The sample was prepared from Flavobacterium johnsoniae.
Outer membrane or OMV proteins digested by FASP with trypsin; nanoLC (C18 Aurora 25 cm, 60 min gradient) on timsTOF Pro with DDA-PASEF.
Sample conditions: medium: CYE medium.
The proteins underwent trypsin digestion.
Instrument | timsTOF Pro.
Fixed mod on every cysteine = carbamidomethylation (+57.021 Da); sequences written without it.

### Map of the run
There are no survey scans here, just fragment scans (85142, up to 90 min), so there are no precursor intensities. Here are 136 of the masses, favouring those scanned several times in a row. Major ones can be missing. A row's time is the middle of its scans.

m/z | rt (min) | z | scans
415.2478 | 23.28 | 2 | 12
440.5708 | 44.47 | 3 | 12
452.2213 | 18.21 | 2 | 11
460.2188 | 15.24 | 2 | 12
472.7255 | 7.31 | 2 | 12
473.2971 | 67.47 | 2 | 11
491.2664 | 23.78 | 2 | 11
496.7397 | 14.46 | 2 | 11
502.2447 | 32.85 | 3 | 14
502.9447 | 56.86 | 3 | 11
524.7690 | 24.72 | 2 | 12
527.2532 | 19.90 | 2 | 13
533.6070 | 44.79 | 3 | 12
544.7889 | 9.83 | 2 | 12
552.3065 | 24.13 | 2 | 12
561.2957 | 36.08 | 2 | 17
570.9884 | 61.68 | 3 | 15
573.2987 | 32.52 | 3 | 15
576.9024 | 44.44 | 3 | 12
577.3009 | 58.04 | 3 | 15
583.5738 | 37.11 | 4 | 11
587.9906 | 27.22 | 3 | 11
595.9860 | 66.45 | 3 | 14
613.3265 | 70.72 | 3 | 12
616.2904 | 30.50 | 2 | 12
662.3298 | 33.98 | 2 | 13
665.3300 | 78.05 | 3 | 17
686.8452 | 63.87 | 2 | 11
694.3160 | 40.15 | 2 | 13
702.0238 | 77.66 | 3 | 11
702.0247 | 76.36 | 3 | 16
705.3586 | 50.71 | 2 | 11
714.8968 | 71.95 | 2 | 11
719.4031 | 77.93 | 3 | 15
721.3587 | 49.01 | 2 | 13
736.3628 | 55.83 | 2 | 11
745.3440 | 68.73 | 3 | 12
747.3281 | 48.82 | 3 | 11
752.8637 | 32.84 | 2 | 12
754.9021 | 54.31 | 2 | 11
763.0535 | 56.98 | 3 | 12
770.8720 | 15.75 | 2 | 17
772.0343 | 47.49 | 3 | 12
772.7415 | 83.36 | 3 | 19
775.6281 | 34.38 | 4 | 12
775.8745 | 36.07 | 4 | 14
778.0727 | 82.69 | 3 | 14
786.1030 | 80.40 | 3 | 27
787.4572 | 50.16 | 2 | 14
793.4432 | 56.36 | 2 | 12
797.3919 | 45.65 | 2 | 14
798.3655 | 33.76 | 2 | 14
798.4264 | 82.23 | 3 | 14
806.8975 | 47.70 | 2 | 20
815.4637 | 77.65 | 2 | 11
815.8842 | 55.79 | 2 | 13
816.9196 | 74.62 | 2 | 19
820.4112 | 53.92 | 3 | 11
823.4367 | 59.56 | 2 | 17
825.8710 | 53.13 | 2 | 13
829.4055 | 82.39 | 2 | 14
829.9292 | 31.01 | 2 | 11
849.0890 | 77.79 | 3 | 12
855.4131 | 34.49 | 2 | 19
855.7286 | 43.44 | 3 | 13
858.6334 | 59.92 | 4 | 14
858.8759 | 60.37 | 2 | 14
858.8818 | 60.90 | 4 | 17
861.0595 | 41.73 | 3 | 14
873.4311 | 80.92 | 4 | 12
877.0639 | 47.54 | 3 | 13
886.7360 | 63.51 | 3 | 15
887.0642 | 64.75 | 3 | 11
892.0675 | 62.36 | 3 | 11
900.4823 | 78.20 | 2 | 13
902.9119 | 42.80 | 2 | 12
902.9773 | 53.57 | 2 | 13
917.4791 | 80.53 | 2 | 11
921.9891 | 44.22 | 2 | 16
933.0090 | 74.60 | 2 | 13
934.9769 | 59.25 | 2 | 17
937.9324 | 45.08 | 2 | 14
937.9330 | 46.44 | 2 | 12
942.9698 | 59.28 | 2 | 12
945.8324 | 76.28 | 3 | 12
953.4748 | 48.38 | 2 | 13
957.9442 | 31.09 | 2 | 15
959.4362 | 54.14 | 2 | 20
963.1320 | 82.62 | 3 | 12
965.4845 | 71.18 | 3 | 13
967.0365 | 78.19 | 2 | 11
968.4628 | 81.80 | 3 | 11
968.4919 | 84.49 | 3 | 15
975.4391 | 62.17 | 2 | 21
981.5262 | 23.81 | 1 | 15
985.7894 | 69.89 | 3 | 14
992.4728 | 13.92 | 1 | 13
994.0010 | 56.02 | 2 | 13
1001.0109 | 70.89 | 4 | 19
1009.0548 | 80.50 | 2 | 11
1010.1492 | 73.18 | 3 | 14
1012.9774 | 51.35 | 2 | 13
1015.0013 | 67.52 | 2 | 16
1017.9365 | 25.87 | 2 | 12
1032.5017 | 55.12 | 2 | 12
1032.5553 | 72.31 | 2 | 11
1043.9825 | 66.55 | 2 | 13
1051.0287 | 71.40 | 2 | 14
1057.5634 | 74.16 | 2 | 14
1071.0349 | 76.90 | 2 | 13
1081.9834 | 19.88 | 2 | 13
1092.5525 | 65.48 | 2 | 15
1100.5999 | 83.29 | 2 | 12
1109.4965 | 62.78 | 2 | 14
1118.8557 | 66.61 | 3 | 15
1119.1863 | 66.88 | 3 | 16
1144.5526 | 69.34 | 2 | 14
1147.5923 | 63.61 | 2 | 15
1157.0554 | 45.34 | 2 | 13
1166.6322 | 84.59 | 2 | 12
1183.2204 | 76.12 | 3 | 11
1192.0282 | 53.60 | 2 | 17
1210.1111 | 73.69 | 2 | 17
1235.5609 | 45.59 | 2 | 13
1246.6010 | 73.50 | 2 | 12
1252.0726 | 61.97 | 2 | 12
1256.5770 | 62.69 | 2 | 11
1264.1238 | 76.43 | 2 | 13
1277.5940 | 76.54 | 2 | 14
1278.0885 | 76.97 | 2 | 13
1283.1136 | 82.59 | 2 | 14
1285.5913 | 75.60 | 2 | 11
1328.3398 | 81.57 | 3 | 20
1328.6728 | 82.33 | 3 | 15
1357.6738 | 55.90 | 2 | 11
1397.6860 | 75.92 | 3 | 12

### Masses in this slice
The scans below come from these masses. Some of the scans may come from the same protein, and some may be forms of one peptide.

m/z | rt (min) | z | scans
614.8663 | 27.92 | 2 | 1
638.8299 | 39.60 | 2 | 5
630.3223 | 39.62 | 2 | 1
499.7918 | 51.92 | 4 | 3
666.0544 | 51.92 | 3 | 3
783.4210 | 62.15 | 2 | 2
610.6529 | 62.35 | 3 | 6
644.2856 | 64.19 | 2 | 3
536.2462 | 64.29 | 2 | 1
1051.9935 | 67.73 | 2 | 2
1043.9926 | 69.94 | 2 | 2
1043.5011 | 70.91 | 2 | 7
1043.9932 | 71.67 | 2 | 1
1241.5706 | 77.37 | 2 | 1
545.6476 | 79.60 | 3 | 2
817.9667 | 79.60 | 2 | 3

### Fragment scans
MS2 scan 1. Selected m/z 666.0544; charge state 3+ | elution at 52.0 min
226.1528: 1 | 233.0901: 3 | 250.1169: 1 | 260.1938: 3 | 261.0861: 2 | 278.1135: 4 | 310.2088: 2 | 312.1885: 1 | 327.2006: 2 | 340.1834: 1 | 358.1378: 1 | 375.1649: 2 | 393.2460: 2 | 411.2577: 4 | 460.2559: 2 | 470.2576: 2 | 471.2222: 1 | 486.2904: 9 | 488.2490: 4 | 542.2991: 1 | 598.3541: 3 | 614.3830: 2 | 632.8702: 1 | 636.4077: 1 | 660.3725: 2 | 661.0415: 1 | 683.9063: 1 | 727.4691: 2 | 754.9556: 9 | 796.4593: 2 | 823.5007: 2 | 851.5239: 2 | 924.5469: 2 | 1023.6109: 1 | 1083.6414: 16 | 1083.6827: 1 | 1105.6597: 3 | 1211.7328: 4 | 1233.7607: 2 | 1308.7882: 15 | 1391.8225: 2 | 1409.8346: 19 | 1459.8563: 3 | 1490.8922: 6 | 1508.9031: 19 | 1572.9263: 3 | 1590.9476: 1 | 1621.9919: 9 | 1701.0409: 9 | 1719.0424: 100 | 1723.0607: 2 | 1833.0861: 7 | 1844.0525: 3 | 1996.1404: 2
Marked peaks: internal PK (226.1528); a2 (250.1169); y2 (260.1938); b2-NH3 (261.0861); b2 (278.1135); internal TPK (327.2006); internal PEL (340.1834); b3-NH3 (358.1378); b3 (375.1649); internal PLVT (411.2577); a4 (460.2559); internal PGTTL (470.2576); b4-NH3 (471.2222); y4 (486.2904); b4 (488.2490); internal PGTTLK (598.3541); y5 (614.3830); internal PLVTPK (636.4077); p-NH3+++ (660.3725); y6 (727.4691); y14++ (754.9556); y10 (1083.6414); y11 (1211.7328); y12 (1308.7882); y13-H2O (1391.8225); y13 (1409.8346); y14-H2O (1490.8922); y14 (1508.9031); y15 (1621.9919); y16-H2O (1701.0409); y16 (1719.0424); y17 (1833.0861); p (1996.1404)
Potential peptides:
#1 YNPLVTPKPGTTLKPELK (prob. 99%)
From: SusC-like TonB-dependent receptor (Fjoh_4559, A5FB67)

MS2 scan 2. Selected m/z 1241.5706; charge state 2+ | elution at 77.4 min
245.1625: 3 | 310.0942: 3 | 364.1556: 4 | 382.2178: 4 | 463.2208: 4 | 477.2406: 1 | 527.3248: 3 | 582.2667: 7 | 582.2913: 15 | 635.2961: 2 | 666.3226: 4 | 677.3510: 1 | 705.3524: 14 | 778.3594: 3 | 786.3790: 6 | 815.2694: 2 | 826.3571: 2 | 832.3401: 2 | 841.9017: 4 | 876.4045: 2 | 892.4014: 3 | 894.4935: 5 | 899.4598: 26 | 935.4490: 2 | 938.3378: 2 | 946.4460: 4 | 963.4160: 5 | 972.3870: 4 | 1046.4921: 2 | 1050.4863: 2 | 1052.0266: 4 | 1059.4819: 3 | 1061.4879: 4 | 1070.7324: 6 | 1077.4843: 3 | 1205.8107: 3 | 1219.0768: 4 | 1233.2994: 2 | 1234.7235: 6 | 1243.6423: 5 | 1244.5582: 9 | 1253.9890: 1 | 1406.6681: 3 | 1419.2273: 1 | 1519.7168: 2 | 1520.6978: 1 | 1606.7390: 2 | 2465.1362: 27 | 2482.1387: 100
Marked peaks: b3 (364.1556); b4 (463.2208); y4-H2O (477.2406); y5 (582.2913); a6 (677.3510); b6 (705.3524); y7 (786.3790); b8 (876.4045); y8 (899.4598); y9 (1046.4921); b10-H2O (1059.4819); b10 (1077.4843); y13 (1519.7168); y14 (1606.7390); p (2482.1387)
Potential peptides:
#1 TDFVELGNSNPDFM[+15.9949]LGFSNSFK (prob. 90%)
From: SusC-like TonB-dependent receptor (Fjoh_4559, A5FB67)

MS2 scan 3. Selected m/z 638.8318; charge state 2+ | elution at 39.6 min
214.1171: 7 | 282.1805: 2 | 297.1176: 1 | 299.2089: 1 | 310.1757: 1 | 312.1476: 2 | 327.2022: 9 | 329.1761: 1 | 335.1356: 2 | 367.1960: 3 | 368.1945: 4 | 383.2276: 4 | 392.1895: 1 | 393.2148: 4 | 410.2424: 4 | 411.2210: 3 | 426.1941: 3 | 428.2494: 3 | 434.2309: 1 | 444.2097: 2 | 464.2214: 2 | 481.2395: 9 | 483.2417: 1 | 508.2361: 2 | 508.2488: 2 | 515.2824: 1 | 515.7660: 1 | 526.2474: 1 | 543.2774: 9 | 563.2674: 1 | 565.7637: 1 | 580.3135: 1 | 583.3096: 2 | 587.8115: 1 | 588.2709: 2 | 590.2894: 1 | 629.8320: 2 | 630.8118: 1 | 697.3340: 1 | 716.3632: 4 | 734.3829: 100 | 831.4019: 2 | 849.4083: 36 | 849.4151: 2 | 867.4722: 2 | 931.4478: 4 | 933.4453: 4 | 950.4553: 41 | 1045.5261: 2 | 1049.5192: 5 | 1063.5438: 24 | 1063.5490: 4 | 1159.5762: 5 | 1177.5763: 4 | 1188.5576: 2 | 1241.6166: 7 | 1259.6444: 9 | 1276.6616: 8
Marked peaks: b2 (214.1171); a3 (299.2089); y2 (310.1757); b3 (327.2022); internal NGY (335.1356); y3 (367.1960); internal PGVN (368.1945); b4-H2O (410.2424); b4-NH3 (411.2210); b4 (428.2494); internal NLTD (444.2097); y4 (481.2395); a5 (515.2824); b5-NH3 (526.2474); b5 (543.2774); y5 (580.3135); y7 (734.3829); y8-H2O (831.4019); y8 (849.4083); y9 (950.4553); y10-H2O (1045.5261); y10 (1063.5438); y11-H2O (1159.5762); y11 (1177.5763)
Potential peptides:
#1 VNLTDPGVNGYK (prob. 99%)
From: SusC-like TonB-dependent receptor (Fjoh_4559, A5FB67)

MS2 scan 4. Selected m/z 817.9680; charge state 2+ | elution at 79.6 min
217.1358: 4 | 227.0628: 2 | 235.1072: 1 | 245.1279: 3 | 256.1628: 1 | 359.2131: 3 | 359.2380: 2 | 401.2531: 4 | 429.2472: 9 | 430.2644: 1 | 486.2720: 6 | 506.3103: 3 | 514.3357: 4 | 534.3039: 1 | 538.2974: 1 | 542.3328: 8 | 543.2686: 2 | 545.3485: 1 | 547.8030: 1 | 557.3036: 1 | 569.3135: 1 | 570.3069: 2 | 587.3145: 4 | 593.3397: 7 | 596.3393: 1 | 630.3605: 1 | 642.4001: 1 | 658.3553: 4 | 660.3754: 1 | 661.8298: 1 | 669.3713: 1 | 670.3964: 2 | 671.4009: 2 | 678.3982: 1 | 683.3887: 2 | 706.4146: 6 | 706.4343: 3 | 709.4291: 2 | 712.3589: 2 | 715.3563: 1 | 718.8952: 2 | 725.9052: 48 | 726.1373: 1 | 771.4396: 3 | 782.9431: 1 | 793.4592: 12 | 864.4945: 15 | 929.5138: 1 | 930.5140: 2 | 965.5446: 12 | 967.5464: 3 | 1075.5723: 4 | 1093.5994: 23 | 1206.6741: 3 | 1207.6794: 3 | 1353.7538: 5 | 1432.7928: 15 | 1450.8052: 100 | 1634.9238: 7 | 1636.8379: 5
Marked peaks: internal PF-CO (217.1358); internal SF (235.1072); internal PF (245.1279); y3 (359.2380); a4 (401.2531); b4 (429.2472); internal PFIQ (486.2720); y4 (506.3103); a5 (514.3357); y10-H2O++ (538.2974); b5 (542.3328); internal PFIQT (587.3145); y5 (593.3397); a6 (642.4001); internal PFIQTA (658.3553); b6 (670.3964); y6 (706.4343); y13++ (725.9052); b7 (771.4396); y7 (793.4592); y8 (864.4945); b9 (929.5138); y9 (965.5446); y10-H2O (1075.5723); y10 (1093.5994); y11 (1206.6741); y11 M+1 (1207.6794); y12 (1353.7538); y13-H2O (1432.7928); y13 (1450.8052); p (1634.9238)
Potential peptides:
#1 ALPFIQTASISFIAR (prob. 99%)
From: SusC-like TonB-dependent receptor (Fjoh_4559, A5FB67)

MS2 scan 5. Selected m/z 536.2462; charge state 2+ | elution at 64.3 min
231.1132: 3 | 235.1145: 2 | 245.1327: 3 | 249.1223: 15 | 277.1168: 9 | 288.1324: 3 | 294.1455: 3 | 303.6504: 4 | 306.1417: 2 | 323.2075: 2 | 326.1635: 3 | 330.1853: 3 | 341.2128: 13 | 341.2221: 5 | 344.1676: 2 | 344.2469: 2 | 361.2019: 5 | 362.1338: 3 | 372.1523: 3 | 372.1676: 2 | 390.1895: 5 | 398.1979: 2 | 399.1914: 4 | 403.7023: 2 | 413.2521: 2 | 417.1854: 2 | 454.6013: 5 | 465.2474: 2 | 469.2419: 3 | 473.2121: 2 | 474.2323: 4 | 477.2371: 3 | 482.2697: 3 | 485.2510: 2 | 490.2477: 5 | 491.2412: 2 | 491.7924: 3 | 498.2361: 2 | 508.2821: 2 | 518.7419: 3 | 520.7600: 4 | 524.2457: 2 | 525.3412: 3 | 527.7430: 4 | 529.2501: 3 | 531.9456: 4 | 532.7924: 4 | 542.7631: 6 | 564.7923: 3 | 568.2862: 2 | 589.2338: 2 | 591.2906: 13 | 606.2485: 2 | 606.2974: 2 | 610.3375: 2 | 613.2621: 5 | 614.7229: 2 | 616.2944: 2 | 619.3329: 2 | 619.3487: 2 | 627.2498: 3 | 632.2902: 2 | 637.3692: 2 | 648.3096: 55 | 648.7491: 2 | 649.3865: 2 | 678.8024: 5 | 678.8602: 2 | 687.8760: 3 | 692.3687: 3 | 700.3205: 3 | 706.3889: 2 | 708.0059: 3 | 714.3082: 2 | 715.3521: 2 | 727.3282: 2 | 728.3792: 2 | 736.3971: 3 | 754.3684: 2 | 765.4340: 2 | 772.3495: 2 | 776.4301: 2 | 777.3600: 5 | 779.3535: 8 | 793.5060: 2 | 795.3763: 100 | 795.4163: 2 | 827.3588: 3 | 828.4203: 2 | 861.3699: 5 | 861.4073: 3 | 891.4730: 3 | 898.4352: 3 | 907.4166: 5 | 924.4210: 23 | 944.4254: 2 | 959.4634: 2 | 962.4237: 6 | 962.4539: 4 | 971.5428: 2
Marked peaks: a2 (249.1223); b2 (277.1168); y2-NH3 (344.1676); y2 (361.2019); y6++ (398.1979); y3-NH3 (473.2121); y3 (490.2477); p-NH3++ (527.7430); y4 (591.2906); y5 (648.3096); y6-H2O (777.3600); y6 (795.3763); y7 (924.4210)
Potential peptides:
#1 FEFGTEWR (prob. 99%)
From: SusC-like TonB-dependent receptor (Fjoh_4559, A5FB67)

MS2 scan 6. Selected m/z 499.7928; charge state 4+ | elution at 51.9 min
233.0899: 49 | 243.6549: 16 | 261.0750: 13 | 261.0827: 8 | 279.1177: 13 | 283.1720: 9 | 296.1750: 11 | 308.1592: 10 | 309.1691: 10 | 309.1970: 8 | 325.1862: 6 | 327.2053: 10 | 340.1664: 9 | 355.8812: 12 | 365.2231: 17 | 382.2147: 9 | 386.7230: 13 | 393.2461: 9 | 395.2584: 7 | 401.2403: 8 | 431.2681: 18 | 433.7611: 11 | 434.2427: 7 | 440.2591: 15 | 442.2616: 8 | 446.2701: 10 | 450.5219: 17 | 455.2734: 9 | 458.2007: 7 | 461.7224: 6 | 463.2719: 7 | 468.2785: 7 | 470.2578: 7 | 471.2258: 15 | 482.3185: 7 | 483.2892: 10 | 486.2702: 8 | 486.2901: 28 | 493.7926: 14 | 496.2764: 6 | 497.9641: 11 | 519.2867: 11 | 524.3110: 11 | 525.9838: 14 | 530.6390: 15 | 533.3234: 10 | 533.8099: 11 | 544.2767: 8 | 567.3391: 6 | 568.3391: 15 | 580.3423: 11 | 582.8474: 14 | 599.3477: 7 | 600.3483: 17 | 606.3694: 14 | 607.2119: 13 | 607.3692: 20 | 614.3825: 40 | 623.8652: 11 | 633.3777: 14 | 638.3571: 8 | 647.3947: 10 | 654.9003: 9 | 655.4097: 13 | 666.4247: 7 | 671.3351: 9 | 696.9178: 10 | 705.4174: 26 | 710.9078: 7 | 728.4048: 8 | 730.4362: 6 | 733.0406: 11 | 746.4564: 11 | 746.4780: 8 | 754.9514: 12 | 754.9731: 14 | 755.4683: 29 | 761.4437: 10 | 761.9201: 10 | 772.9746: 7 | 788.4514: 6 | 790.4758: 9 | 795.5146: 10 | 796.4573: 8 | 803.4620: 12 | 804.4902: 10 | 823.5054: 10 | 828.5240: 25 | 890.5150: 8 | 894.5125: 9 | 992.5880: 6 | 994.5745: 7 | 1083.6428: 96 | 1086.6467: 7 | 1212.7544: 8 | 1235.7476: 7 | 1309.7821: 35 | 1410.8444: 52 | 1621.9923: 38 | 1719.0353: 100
Same neutral mass as scan 1, in a different charge state and at about the same time. Recurring here: scan 1's y4, y5, y10, y14++, y15 and y16.
Marked peaks: b2-NH3 (261.0827); internal NPL (325.1862); y4-H2O (468.2785); internal PGTTL (470.2578); b4-NH3 (471.2258); y4 (486.2901); y9++ (493.7926); y10-H2O++ (533.3234); y10-NH3++ (533.8099); y11++ (606.3694); y5 (614.3825); y12++ (654.9003); b6-NH3 (671.3351); y13-NH3++ (696.9178); y13++ (705.4174); y14-NH3++ (746.4564); y14++ (754.9514); y7 (828.5240); y10 (1083.6428); y15 (1621.9923); y16 (1719.0353)
Potential peptides:
#1 YNPLVTPKPGTTLKPELK (prob. 99%)
From: SusC-like TonB-dependent receptor (Fjoh_4559, A5FB67)

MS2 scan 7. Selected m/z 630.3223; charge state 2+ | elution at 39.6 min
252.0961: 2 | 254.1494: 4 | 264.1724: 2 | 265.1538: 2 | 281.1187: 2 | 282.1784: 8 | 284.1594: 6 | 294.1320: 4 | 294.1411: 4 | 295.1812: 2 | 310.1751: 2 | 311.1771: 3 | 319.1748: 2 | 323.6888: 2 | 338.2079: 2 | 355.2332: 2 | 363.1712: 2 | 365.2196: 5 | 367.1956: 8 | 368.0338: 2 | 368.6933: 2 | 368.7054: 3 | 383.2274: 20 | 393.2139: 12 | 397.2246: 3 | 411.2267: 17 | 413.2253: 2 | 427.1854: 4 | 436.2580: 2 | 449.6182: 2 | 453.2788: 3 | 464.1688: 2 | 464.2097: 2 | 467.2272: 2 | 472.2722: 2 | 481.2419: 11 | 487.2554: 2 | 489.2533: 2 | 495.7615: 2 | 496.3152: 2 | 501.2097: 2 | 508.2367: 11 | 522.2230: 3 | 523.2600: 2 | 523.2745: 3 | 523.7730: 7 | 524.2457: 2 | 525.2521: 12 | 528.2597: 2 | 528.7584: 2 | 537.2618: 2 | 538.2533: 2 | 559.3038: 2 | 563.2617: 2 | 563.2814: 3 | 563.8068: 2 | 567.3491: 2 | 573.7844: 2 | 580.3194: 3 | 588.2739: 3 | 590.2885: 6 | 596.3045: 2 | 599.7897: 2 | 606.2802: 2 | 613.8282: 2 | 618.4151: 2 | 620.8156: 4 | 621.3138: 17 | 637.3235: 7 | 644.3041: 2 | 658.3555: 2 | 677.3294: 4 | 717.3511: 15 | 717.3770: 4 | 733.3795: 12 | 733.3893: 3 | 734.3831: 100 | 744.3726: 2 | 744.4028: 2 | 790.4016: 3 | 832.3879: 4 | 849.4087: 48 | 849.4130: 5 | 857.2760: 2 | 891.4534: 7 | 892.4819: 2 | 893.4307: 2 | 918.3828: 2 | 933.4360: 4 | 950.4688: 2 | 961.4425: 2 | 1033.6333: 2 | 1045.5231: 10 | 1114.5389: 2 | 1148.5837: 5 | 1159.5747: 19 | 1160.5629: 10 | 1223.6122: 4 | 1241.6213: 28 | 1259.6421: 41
Marked peaks: internal PGV (254.1494); a3 (282.1784); b3 (310.1751); y6++ (319.1748); y3 (367.1956); a4 (383.2274); b4-H2O (393.2139); b4 (411.2267); internal N[-17.0265]LTD (427.1854); y4-NH3 (464.2097); y9-NH3++ (467.2272); y4 (481.2419); b5-H2O (508.2367); y10-H2O++ (523.2745); y5-NH3 (563.2814); y5 (580.3194); b6-NH3 (606.2802); p-H2O++ (621.3138); y6 (637.3235); y7-NH3 (717.3511); y7 (734.3831); y8-NH3 (832.3879); y8 (849.4087); b9 (893.4307); b10-NH3 (933.4360); b10 (950.4688); y10-H2O (1045.5231); y11 (1160.5629)
Potential peptides:
#1 VN[-17.0265]LTDPGVNGYK (prob. 40%)
From: SusC-like TonB-dependent receptor (Fjoh_4559, A5FB67), if the peptide is right

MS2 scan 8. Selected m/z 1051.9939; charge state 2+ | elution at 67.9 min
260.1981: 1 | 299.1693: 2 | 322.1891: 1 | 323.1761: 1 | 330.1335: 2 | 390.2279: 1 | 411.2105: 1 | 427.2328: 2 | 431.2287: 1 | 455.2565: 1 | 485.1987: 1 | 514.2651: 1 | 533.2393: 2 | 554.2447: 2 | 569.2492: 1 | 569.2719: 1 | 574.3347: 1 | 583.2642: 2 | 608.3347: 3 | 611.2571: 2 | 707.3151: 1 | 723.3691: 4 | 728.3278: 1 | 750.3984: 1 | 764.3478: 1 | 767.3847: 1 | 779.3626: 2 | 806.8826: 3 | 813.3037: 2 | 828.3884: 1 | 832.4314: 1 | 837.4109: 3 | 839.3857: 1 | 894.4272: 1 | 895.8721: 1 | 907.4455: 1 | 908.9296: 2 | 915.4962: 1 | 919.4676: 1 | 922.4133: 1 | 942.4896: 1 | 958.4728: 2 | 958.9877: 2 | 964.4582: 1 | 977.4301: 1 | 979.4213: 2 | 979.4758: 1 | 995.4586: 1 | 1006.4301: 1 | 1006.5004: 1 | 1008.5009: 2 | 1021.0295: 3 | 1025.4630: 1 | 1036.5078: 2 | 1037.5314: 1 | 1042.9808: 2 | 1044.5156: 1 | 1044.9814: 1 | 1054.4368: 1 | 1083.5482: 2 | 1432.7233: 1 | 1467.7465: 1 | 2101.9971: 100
Marked peaks: y4 (390.2279); y6 (608.3347); y7 (723.3691); y15++ (806.8826); y8 (837.4109); y10 (1036.5078); p-NH3++ (1042.9808)
Potential peptides:
#1 FGGEVM[+15.9949]SLTQAQNDAFGVSK as its M+1 isotope (prob. 80%)
From: SusC-like TonB-dependent receptor (Fjoh_4559, A5FB67), if the peptide is right

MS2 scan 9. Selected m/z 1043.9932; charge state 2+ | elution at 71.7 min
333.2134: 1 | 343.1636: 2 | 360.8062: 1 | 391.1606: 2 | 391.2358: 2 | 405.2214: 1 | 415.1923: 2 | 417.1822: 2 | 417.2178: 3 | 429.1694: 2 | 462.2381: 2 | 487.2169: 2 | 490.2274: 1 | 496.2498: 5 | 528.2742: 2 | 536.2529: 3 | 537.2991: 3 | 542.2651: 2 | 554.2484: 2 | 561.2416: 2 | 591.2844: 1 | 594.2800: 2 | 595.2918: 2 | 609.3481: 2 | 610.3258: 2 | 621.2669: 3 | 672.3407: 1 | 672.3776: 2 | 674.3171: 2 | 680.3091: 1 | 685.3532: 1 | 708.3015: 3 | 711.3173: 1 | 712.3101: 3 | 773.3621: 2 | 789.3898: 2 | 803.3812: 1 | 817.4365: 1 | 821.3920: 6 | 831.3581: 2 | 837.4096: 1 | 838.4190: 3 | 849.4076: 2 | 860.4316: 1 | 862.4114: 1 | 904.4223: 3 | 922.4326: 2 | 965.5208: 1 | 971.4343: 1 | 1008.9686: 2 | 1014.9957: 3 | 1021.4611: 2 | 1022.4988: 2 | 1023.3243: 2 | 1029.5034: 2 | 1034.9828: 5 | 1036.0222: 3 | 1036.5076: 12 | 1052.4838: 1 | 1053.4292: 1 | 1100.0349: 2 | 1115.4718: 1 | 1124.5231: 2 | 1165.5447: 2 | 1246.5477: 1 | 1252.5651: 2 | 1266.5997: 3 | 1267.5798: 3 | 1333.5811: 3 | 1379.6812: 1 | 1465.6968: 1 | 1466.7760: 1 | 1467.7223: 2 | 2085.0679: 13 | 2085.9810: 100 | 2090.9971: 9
Marked peaks: y3 (333.2134); b4 (391.1606); b5 (490.2274); y5 (537.2991); b6 (621.2669); a7 (680.3091); b7 (708.3015); b8-H2O (803.3812); b8 (821.3920); y8 (837.4096); b9-H2O (904.4223); b9 (922.4326); p-H2O++ (1034.9828); y10 (1036.5076); y11 (1165.5447); y12 (1266.5997); y13 (1379.6812)
Potential peptides:
#1 FGGEVMSLTQ[+0.9840]AQNDAFGVSK (prob. 98%)
From: SusC-like TonB-dependent receptor (Fjoh_4559, A5FB67)

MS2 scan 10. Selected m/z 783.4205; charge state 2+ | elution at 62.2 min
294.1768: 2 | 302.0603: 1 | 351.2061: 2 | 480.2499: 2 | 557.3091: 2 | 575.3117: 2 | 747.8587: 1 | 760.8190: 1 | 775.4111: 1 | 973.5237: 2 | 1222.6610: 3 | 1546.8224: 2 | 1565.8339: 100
Marked peaks: y3 (351.2061); y4 (480.2499); b5 (557.3091); b9 (973.5237); y11 (1222.6610)
Potential peptides:
#1 LTEGRPYGVIEGFK (prob. 90%)
From: SusC-like TonB-dependent receptor (Fjoh_4559, A5FB67)

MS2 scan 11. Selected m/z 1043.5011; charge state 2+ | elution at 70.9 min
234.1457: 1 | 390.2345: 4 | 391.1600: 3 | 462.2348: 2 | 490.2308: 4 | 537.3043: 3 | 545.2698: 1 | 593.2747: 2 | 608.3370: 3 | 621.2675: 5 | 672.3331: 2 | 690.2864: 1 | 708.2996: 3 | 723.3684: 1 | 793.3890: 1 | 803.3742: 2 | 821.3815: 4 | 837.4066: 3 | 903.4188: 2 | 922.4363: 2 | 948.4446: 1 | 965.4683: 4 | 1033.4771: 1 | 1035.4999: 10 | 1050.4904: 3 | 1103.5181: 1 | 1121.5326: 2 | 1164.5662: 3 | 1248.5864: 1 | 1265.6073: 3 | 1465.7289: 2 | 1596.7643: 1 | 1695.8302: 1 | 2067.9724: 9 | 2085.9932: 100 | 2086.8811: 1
Compared with scan 9, the neutral mass is about 0.98 Da lighter. The peaks in common include scan 9's b4, b5, b6, b7, b8, b9, y5 and y8. Shifted by that mass: scan 9's y11 to 1164.5662, y12 to 1265.6073.
Marked peaks: y2 (234.1457); y4 (390.2345); b4 (391.1600); a5 (462.2348); b5 (490.2308); y5 (537.3043); a6 (593.2747); y6 (608.3370); b6 (621.2675); b7-H2O (690.2864); b7 (708.2996); y7 (723.3684); a8 (793.3890); b8-H2O (803.3742); b8 (821.3815); y8 (837.4066); b9 (922.4363); y9-NH3 (948.4446); y9 (965.4683); b10-NH3 (1033.4771); b10 (1050.4904); b11-H2O (1103.5181); b11 (1121.5326); y11 (1164.5662); y12-NH3 (1248.5864); y12 (1265.6073); y14 (1465.7289); y15 (1596.7643); y16 (1695.8302); p (2085.9932)
Potential peptides:
#1 FGGEVMSLTQAQNDAFGVSK (prob. 99%)
From: SusC-like TonB-dependent receptor (Fjoh_4559, A5FB67)

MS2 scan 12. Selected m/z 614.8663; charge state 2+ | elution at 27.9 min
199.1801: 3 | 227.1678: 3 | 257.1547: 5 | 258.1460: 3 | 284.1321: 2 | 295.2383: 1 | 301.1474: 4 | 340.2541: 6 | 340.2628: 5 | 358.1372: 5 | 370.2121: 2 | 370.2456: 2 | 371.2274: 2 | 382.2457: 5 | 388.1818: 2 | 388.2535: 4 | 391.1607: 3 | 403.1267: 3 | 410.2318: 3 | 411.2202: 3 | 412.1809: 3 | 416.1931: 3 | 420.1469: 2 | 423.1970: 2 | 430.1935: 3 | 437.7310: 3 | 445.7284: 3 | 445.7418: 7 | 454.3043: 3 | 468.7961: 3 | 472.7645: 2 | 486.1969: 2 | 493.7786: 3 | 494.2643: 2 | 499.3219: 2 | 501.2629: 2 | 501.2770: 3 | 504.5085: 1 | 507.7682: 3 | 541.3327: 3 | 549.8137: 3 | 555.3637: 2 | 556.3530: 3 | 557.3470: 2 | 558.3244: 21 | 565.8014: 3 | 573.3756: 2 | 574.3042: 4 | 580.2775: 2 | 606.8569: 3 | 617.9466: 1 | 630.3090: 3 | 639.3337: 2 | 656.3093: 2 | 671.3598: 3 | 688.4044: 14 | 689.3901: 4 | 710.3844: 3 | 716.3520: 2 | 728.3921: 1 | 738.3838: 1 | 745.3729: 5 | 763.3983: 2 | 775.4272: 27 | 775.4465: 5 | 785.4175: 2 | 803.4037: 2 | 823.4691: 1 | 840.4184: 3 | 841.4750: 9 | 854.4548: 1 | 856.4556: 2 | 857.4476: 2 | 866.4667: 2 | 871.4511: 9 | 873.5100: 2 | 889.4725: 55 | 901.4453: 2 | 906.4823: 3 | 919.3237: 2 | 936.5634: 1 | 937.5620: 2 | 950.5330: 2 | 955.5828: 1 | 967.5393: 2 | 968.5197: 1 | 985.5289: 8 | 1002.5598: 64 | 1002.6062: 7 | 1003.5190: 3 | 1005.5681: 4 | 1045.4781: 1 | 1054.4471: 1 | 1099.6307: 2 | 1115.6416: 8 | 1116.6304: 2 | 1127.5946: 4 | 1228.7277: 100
Marked peaks: a2 (199.1801); y2-NH3 (258.1460); b3 (340.2628); y3-H2O (370.2456); y3-NH3 (371.2274); internal SDGK (388.1818); y3 (388.2535); internal LNSD (430.1935); b4 (454.3043); y4-NH3 (499.3219); b5 (541.3327); y10-NH3++ (549.8137); y5-NH3 (556.3530); y10++ (558.3244); y5 (573.3756); b6-NH3 (639.3337); y6-NH3 (671.3598); y6 (688.4044); y7 (775.4272); b8-H2O (823.4691); b8 (841.4750); y8-H2O (871.4511); y8 (889.4725); b9-H2O (936.5634); y9-NH3 (985.5289); y9 (1002.5598); y10 (1115.6416); p (1228.7277)
Potential peptides:
#1 ILLNSDGKIQK (prob. 99%)
From: SusC-like TonB-dependent receptor (Fjoh_4559, A5FB67)

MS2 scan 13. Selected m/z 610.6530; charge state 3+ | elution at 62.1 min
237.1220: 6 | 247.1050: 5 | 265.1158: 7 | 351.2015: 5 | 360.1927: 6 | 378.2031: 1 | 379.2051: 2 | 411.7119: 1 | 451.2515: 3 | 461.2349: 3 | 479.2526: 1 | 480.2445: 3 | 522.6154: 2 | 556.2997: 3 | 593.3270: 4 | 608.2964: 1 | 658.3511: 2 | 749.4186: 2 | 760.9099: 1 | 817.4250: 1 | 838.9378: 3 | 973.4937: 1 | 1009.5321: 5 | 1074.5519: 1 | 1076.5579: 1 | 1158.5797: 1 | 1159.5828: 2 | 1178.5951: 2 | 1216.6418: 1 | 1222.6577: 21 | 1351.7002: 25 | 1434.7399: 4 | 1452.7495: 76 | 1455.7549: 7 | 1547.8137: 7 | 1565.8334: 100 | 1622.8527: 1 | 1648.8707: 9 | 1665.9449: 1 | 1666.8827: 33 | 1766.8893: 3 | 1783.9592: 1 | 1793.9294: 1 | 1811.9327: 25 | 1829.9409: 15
Relative to scan 10, the neutral mass is about 264.11 Da heavier. Recurring here: scan 10's y3, y4 and y11.
Marked peaks: a2 (237.1220); b2-H2O (247.1050); b2 (265.1158); y3 (351.2015); b3-H2O (360.1927); b3 (378.2031); a4 (451.2515); b4-H2O (461.2349); b4 (479.2526); y4 (480.2445); y14+++ (522.6154); y15+++ (556.2997); y5 (593.3270); b5 (608.2964); y7 (749.4186); y9 (1009.5321); y11 (1222.6577); y12 (1351.7002); y13-H2O (1434.7399); y13 (1452.7495); y14-H2O (1547.8137); y14 (1565.8334); y15-H2O (1648.8707); y15 (1666.8827); p (1829.9409)
Potential peptides:
#1 YTLTEGRPYGVIEGFK (prob. 99%)
From: SusC-like TonB-dependent receptor (Fjoh_4559, A5FB67)

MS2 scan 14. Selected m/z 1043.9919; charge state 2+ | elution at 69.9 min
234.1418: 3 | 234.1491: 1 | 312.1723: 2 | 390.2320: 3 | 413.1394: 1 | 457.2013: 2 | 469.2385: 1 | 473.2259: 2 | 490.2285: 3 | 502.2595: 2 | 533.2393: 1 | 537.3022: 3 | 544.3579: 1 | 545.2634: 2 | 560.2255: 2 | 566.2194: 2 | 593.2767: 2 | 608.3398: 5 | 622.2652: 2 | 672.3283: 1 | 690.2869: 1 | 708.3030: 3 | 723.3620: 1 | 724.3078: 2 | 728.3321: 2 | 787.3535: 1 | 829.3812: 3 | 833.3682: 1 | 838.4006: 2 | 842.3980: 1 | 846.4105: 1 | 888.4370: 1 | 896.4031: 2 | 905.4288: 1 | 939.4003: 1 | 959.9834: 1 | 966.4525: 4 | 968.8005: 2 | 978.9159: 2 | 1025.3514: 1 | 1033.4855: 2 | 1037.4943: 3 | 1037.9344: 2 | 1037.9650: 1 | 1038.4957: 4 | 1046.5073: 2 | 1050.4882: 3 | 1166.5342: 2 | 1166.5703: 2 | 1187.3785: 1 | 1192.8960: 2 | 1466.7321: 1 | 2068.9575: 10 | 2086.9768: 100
The same precursor as scan 9, but 2 min earlier. A modification may sit on another residue here, which would move the fragments between the two sites. The peaks in common include scan 9's b5, b7 and y5.
Marked peaks: y2 (234.1418); y4 (390.2320); b5 (490.2285); y5 (537.3022); y6 (608.3398); b7-H2O (690.2869); b7 (708.3030); y7 (723.3620); y8 (838.4006); y9 (966.4525); b10-NH3 (1033.4855); y10 (1037.4943); b10 (1050.4882); y14 (1466.7321); p (2086.9768)
Potential peptides:
#1 FGGEVMSLTQAQN[+0.9840]DAFGVSK (prob. 90%)
#2 FGGEVMSLTQAQ[+0.9840]NDAFGVSK (prob. 5%)
From: SusC-like TonB-dependent receptor (Fjoh_4559, A5FB67)

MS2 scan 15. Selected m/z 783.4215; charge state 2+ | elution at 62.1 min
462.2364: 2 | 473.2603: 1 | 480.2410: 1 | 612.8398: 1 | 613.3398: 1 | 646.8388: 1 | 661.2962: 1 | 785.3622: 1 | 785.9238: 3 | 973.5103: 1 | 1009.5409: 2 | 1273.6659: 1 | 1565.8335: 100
Marked peaks: y4-H2O (462.2364); y4 (480.2410); b9 (973.5103); y9 (1009.5409); p (1565.8335)
Potential peptides:
#1 LTEGRPYGVIEGFK (prob. 60%)
From: SusC-like TonB-dependent receptor (Fjoh_4559, A5FB67), if the peptide is right

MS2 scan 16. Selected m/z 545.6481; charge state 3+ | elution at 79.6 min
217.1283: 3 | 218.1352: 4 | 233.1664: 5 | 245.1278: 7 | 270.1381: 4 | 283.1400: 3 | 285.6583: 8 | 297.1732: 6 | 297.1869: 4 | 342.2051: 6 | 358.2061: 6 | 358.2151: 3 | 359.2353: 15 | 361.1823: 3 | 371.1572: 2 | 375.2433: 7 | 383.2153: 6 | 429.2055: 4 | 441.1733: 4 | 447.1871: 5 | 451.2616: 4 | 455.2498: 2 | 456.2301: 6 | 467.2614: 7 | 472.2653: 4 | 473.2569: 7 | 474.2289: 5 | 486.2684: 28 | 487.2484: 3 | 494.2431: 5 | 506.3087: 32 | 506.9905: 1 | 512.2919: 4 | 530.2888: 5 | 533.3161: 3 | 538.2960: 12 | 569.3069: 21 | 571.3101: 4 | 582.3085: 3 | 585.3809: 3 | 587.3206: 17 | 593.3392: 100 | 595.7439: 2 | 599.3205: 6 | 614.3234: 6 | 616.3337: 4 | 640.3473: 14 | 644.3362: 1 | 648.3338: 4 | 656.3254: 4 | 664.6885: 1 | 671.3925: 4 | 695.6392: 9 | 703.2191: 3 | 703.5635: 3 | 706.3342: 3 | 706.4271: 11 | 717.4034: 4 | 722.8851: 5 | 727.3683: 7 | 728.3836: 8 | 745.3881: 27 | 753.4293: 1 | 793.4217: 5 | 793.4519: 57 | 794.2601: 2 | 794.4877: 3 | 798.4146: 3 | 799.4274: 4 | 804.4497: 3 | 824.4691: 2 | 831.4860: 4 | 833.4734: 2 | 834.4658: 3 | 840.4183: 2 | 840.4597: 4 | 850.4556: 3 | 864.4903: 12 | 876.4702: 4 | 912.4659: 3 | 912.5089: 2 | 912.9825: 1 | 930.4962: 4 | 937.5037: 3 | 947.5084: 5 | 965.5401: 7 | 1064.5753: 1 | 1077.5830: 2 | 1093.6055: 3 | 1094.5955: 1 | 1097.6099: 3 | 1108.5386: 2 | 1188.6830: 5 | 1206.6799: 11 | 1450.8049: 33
Same neutral mass as scan 4, in a different charge state and at about the same time. Recurring here: that scan's y5, y6, y7, y8, y9, y10, y11 and y13.
Marked peaks: internal PF (245.1278); y5++ (297.1732); y3 (359.2353); internal PFIQ (486.2684); y4 (506.3087); y10-H2O++ (538.2960); internal PFIQT (587.3206); y5 (593.3392); y6 (706.4271); b7-H2O (753.4293); y7 (793.4519); b8-H2O (824.4691); y8 (864.4903); y9 (965.5401); y10 (1093.6055); y11-H2O (1188.6830); y11 (1206.6799); y13 (1450.8049)
Potential peptides:
#1 ALPFIQTASISFIAR (prob. 99%)
From: SusC-like TonB-dependent receptor (Fjoh_4559, A5FB67)

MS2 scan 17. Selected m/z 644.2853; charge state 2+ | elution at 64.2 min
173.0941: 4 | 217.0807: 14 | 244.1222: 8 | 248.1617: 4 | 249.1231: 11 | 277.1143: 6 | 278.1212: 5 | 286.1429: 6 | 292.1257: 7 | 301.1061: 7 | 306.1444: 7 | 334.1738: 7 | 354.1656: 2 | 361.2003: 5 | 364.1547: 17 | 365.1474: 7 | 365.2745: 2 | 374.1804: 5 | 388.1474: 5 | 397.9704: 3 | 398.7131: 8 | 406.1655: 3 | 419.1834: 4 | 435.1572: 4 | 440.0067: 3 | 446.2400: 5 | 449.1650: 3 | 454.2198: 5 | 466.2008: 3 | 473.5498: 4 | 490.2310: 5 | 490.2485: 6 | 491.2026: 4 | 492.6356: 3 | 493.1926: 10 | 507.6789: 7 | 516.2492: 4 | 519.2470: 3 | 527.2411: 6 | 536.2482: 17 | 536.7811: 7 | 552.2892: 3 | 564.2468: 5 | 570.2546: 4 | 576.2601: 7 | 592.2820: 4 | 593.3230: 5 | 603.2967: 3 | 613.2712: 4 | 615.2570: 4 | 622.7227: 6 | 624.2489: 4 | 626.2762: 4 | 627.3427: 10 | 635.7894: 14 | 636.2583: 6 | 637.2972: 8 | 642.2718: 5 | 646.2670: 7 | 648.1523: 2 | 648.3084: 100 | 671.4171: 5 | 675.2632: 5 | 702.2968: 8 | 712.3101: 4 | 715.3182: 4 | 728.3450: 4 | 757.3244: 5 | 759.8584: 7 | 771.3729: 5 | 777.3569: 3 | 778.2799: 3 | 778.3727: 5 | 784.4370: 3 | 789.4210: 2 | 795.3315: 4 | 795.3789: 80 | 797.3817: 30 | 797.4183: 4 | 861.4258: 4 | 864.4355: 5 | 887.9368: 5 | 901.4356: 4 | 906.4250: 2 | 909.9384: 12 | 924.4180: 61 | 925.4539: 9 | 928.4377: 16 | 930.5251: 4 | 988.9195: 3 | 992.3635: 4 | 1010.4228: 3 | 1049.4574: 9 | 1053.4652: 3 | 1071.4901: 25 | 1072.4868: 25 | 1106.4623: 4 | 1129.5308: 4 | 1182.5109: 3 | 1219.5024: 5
Compared with scan 5, this peptide measures about 216.08 Da heavier. Recurring here: scan 5's y2, y3, y5, y6 and y7. Moved by the same mass: that scan's b2 to 493.1926 (b4 here).
Marked peaks: b2 (217.0807); internal FGT (306.1444); y2 (361.2003); b3 (364.1547); y3 (490.2485); b4 (493.1926); y8-H2O++ (527.2411); y8++ (536.2482); y5 (648.3084); y6-H2O (777.3569); y6 (795.3789); y7-H2O (906.4250); y7 (924.4180); y8-H2O (1053.4652); y8 (1071.4901); y8 M+1 (1072.4868); y9-H2O (1182.5109)
Potential peptides:
#1 SEFEFGTEWR (prob. 99%)
From: SusC-like TonB-dependent receptor (Fjoh_4559, A5FB67)

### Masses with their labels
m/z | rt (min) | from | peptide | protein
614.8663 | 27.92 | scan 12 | ILLNSDGKIQK | SusC-like TonB-dependent receptor (A5FB67)
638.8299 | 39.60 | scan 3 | VNLTDPGVNGYK | SusC-like TonB-dependent receptor (A5FB67)
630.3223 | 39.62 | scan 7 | VN[-17.0265]LTDPGVNGYK (only a guess) | SusC-like TonB-dependent receptor (A5FB67), if the peptide is right
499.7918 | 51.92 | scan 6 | YNPLVTPKPGTTLKPELK | SusC-like TonB-dependent receptor (A5FB67)
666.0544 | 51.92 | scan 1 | YNPLVTPKPGTTLKPELK | SusC-like TonB-dependent receptor (A5FB67)
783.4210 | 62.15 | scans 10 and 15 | LTEGRPYGVIEGFK | SusC-like TonB-dependent receptor (A5FB67)
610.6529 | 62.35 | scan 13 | YTLTEGRPYGVIEGFK | SusC-like TonB-dependent receptor (A5FB67)
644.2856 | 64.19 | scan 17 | SEFEFGTEWR | SusC-like TonB-dependent receptor (A5FB67)
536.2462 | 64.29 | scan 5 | FEFGTEWR | SusC-like TonB-dependent receptor (A5FB67)
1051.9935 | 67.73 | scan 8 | FGGEVM[+15.9949]SLTQAQNDAFGVSK as its M+1 isotope (uncertain) | SusC-like TonB-dependent receptor (A5FB67), if the peptide is right
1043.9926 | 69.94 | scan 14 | FGGEVMSLTQAQN[+0.9840]DAFGVSK (site uncertain) | SusC-like TonB-dependent receptor (A5FB67)
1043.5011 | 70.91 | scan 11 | FGGEVMSLTQAQNDAFGVSK | SusC-like TonB-dependent receptor (A5FB67)
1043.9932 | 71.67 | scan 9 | FGGEVMSLTQ[+0.9840]AQNDAFGVSK | SusC-like TonB-dependent receptor (A5FB67)
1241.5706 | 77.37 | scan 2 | TDFVELGNSNPDFM[+15.9949]LGFSNSFK | SusC-like TonB-dependent receptor (A5FB67)
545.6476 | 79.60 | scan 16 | ALPFIQTASISFIAR | SusC-like TonB-dependent receptor (A5FB67)
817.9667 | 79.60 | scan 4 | ALPFIQTASISFIAR | SusC-like TonB-dependent receptor (A5FB67)

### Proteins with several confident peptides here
- Scans 1, 2, 3, 4, 5, 6, 9, 10, 11, 12, 13, 14, 16 and 17: 10 peptides of SusC-like TonB-dependent receptor (Fjoh_4559, A5FB67). These scans cover residues 667-694, 783-810, 819-851, 865-884 and 951-965 of its 1010 residues. Scans 7, 8 and 15 may belong here too.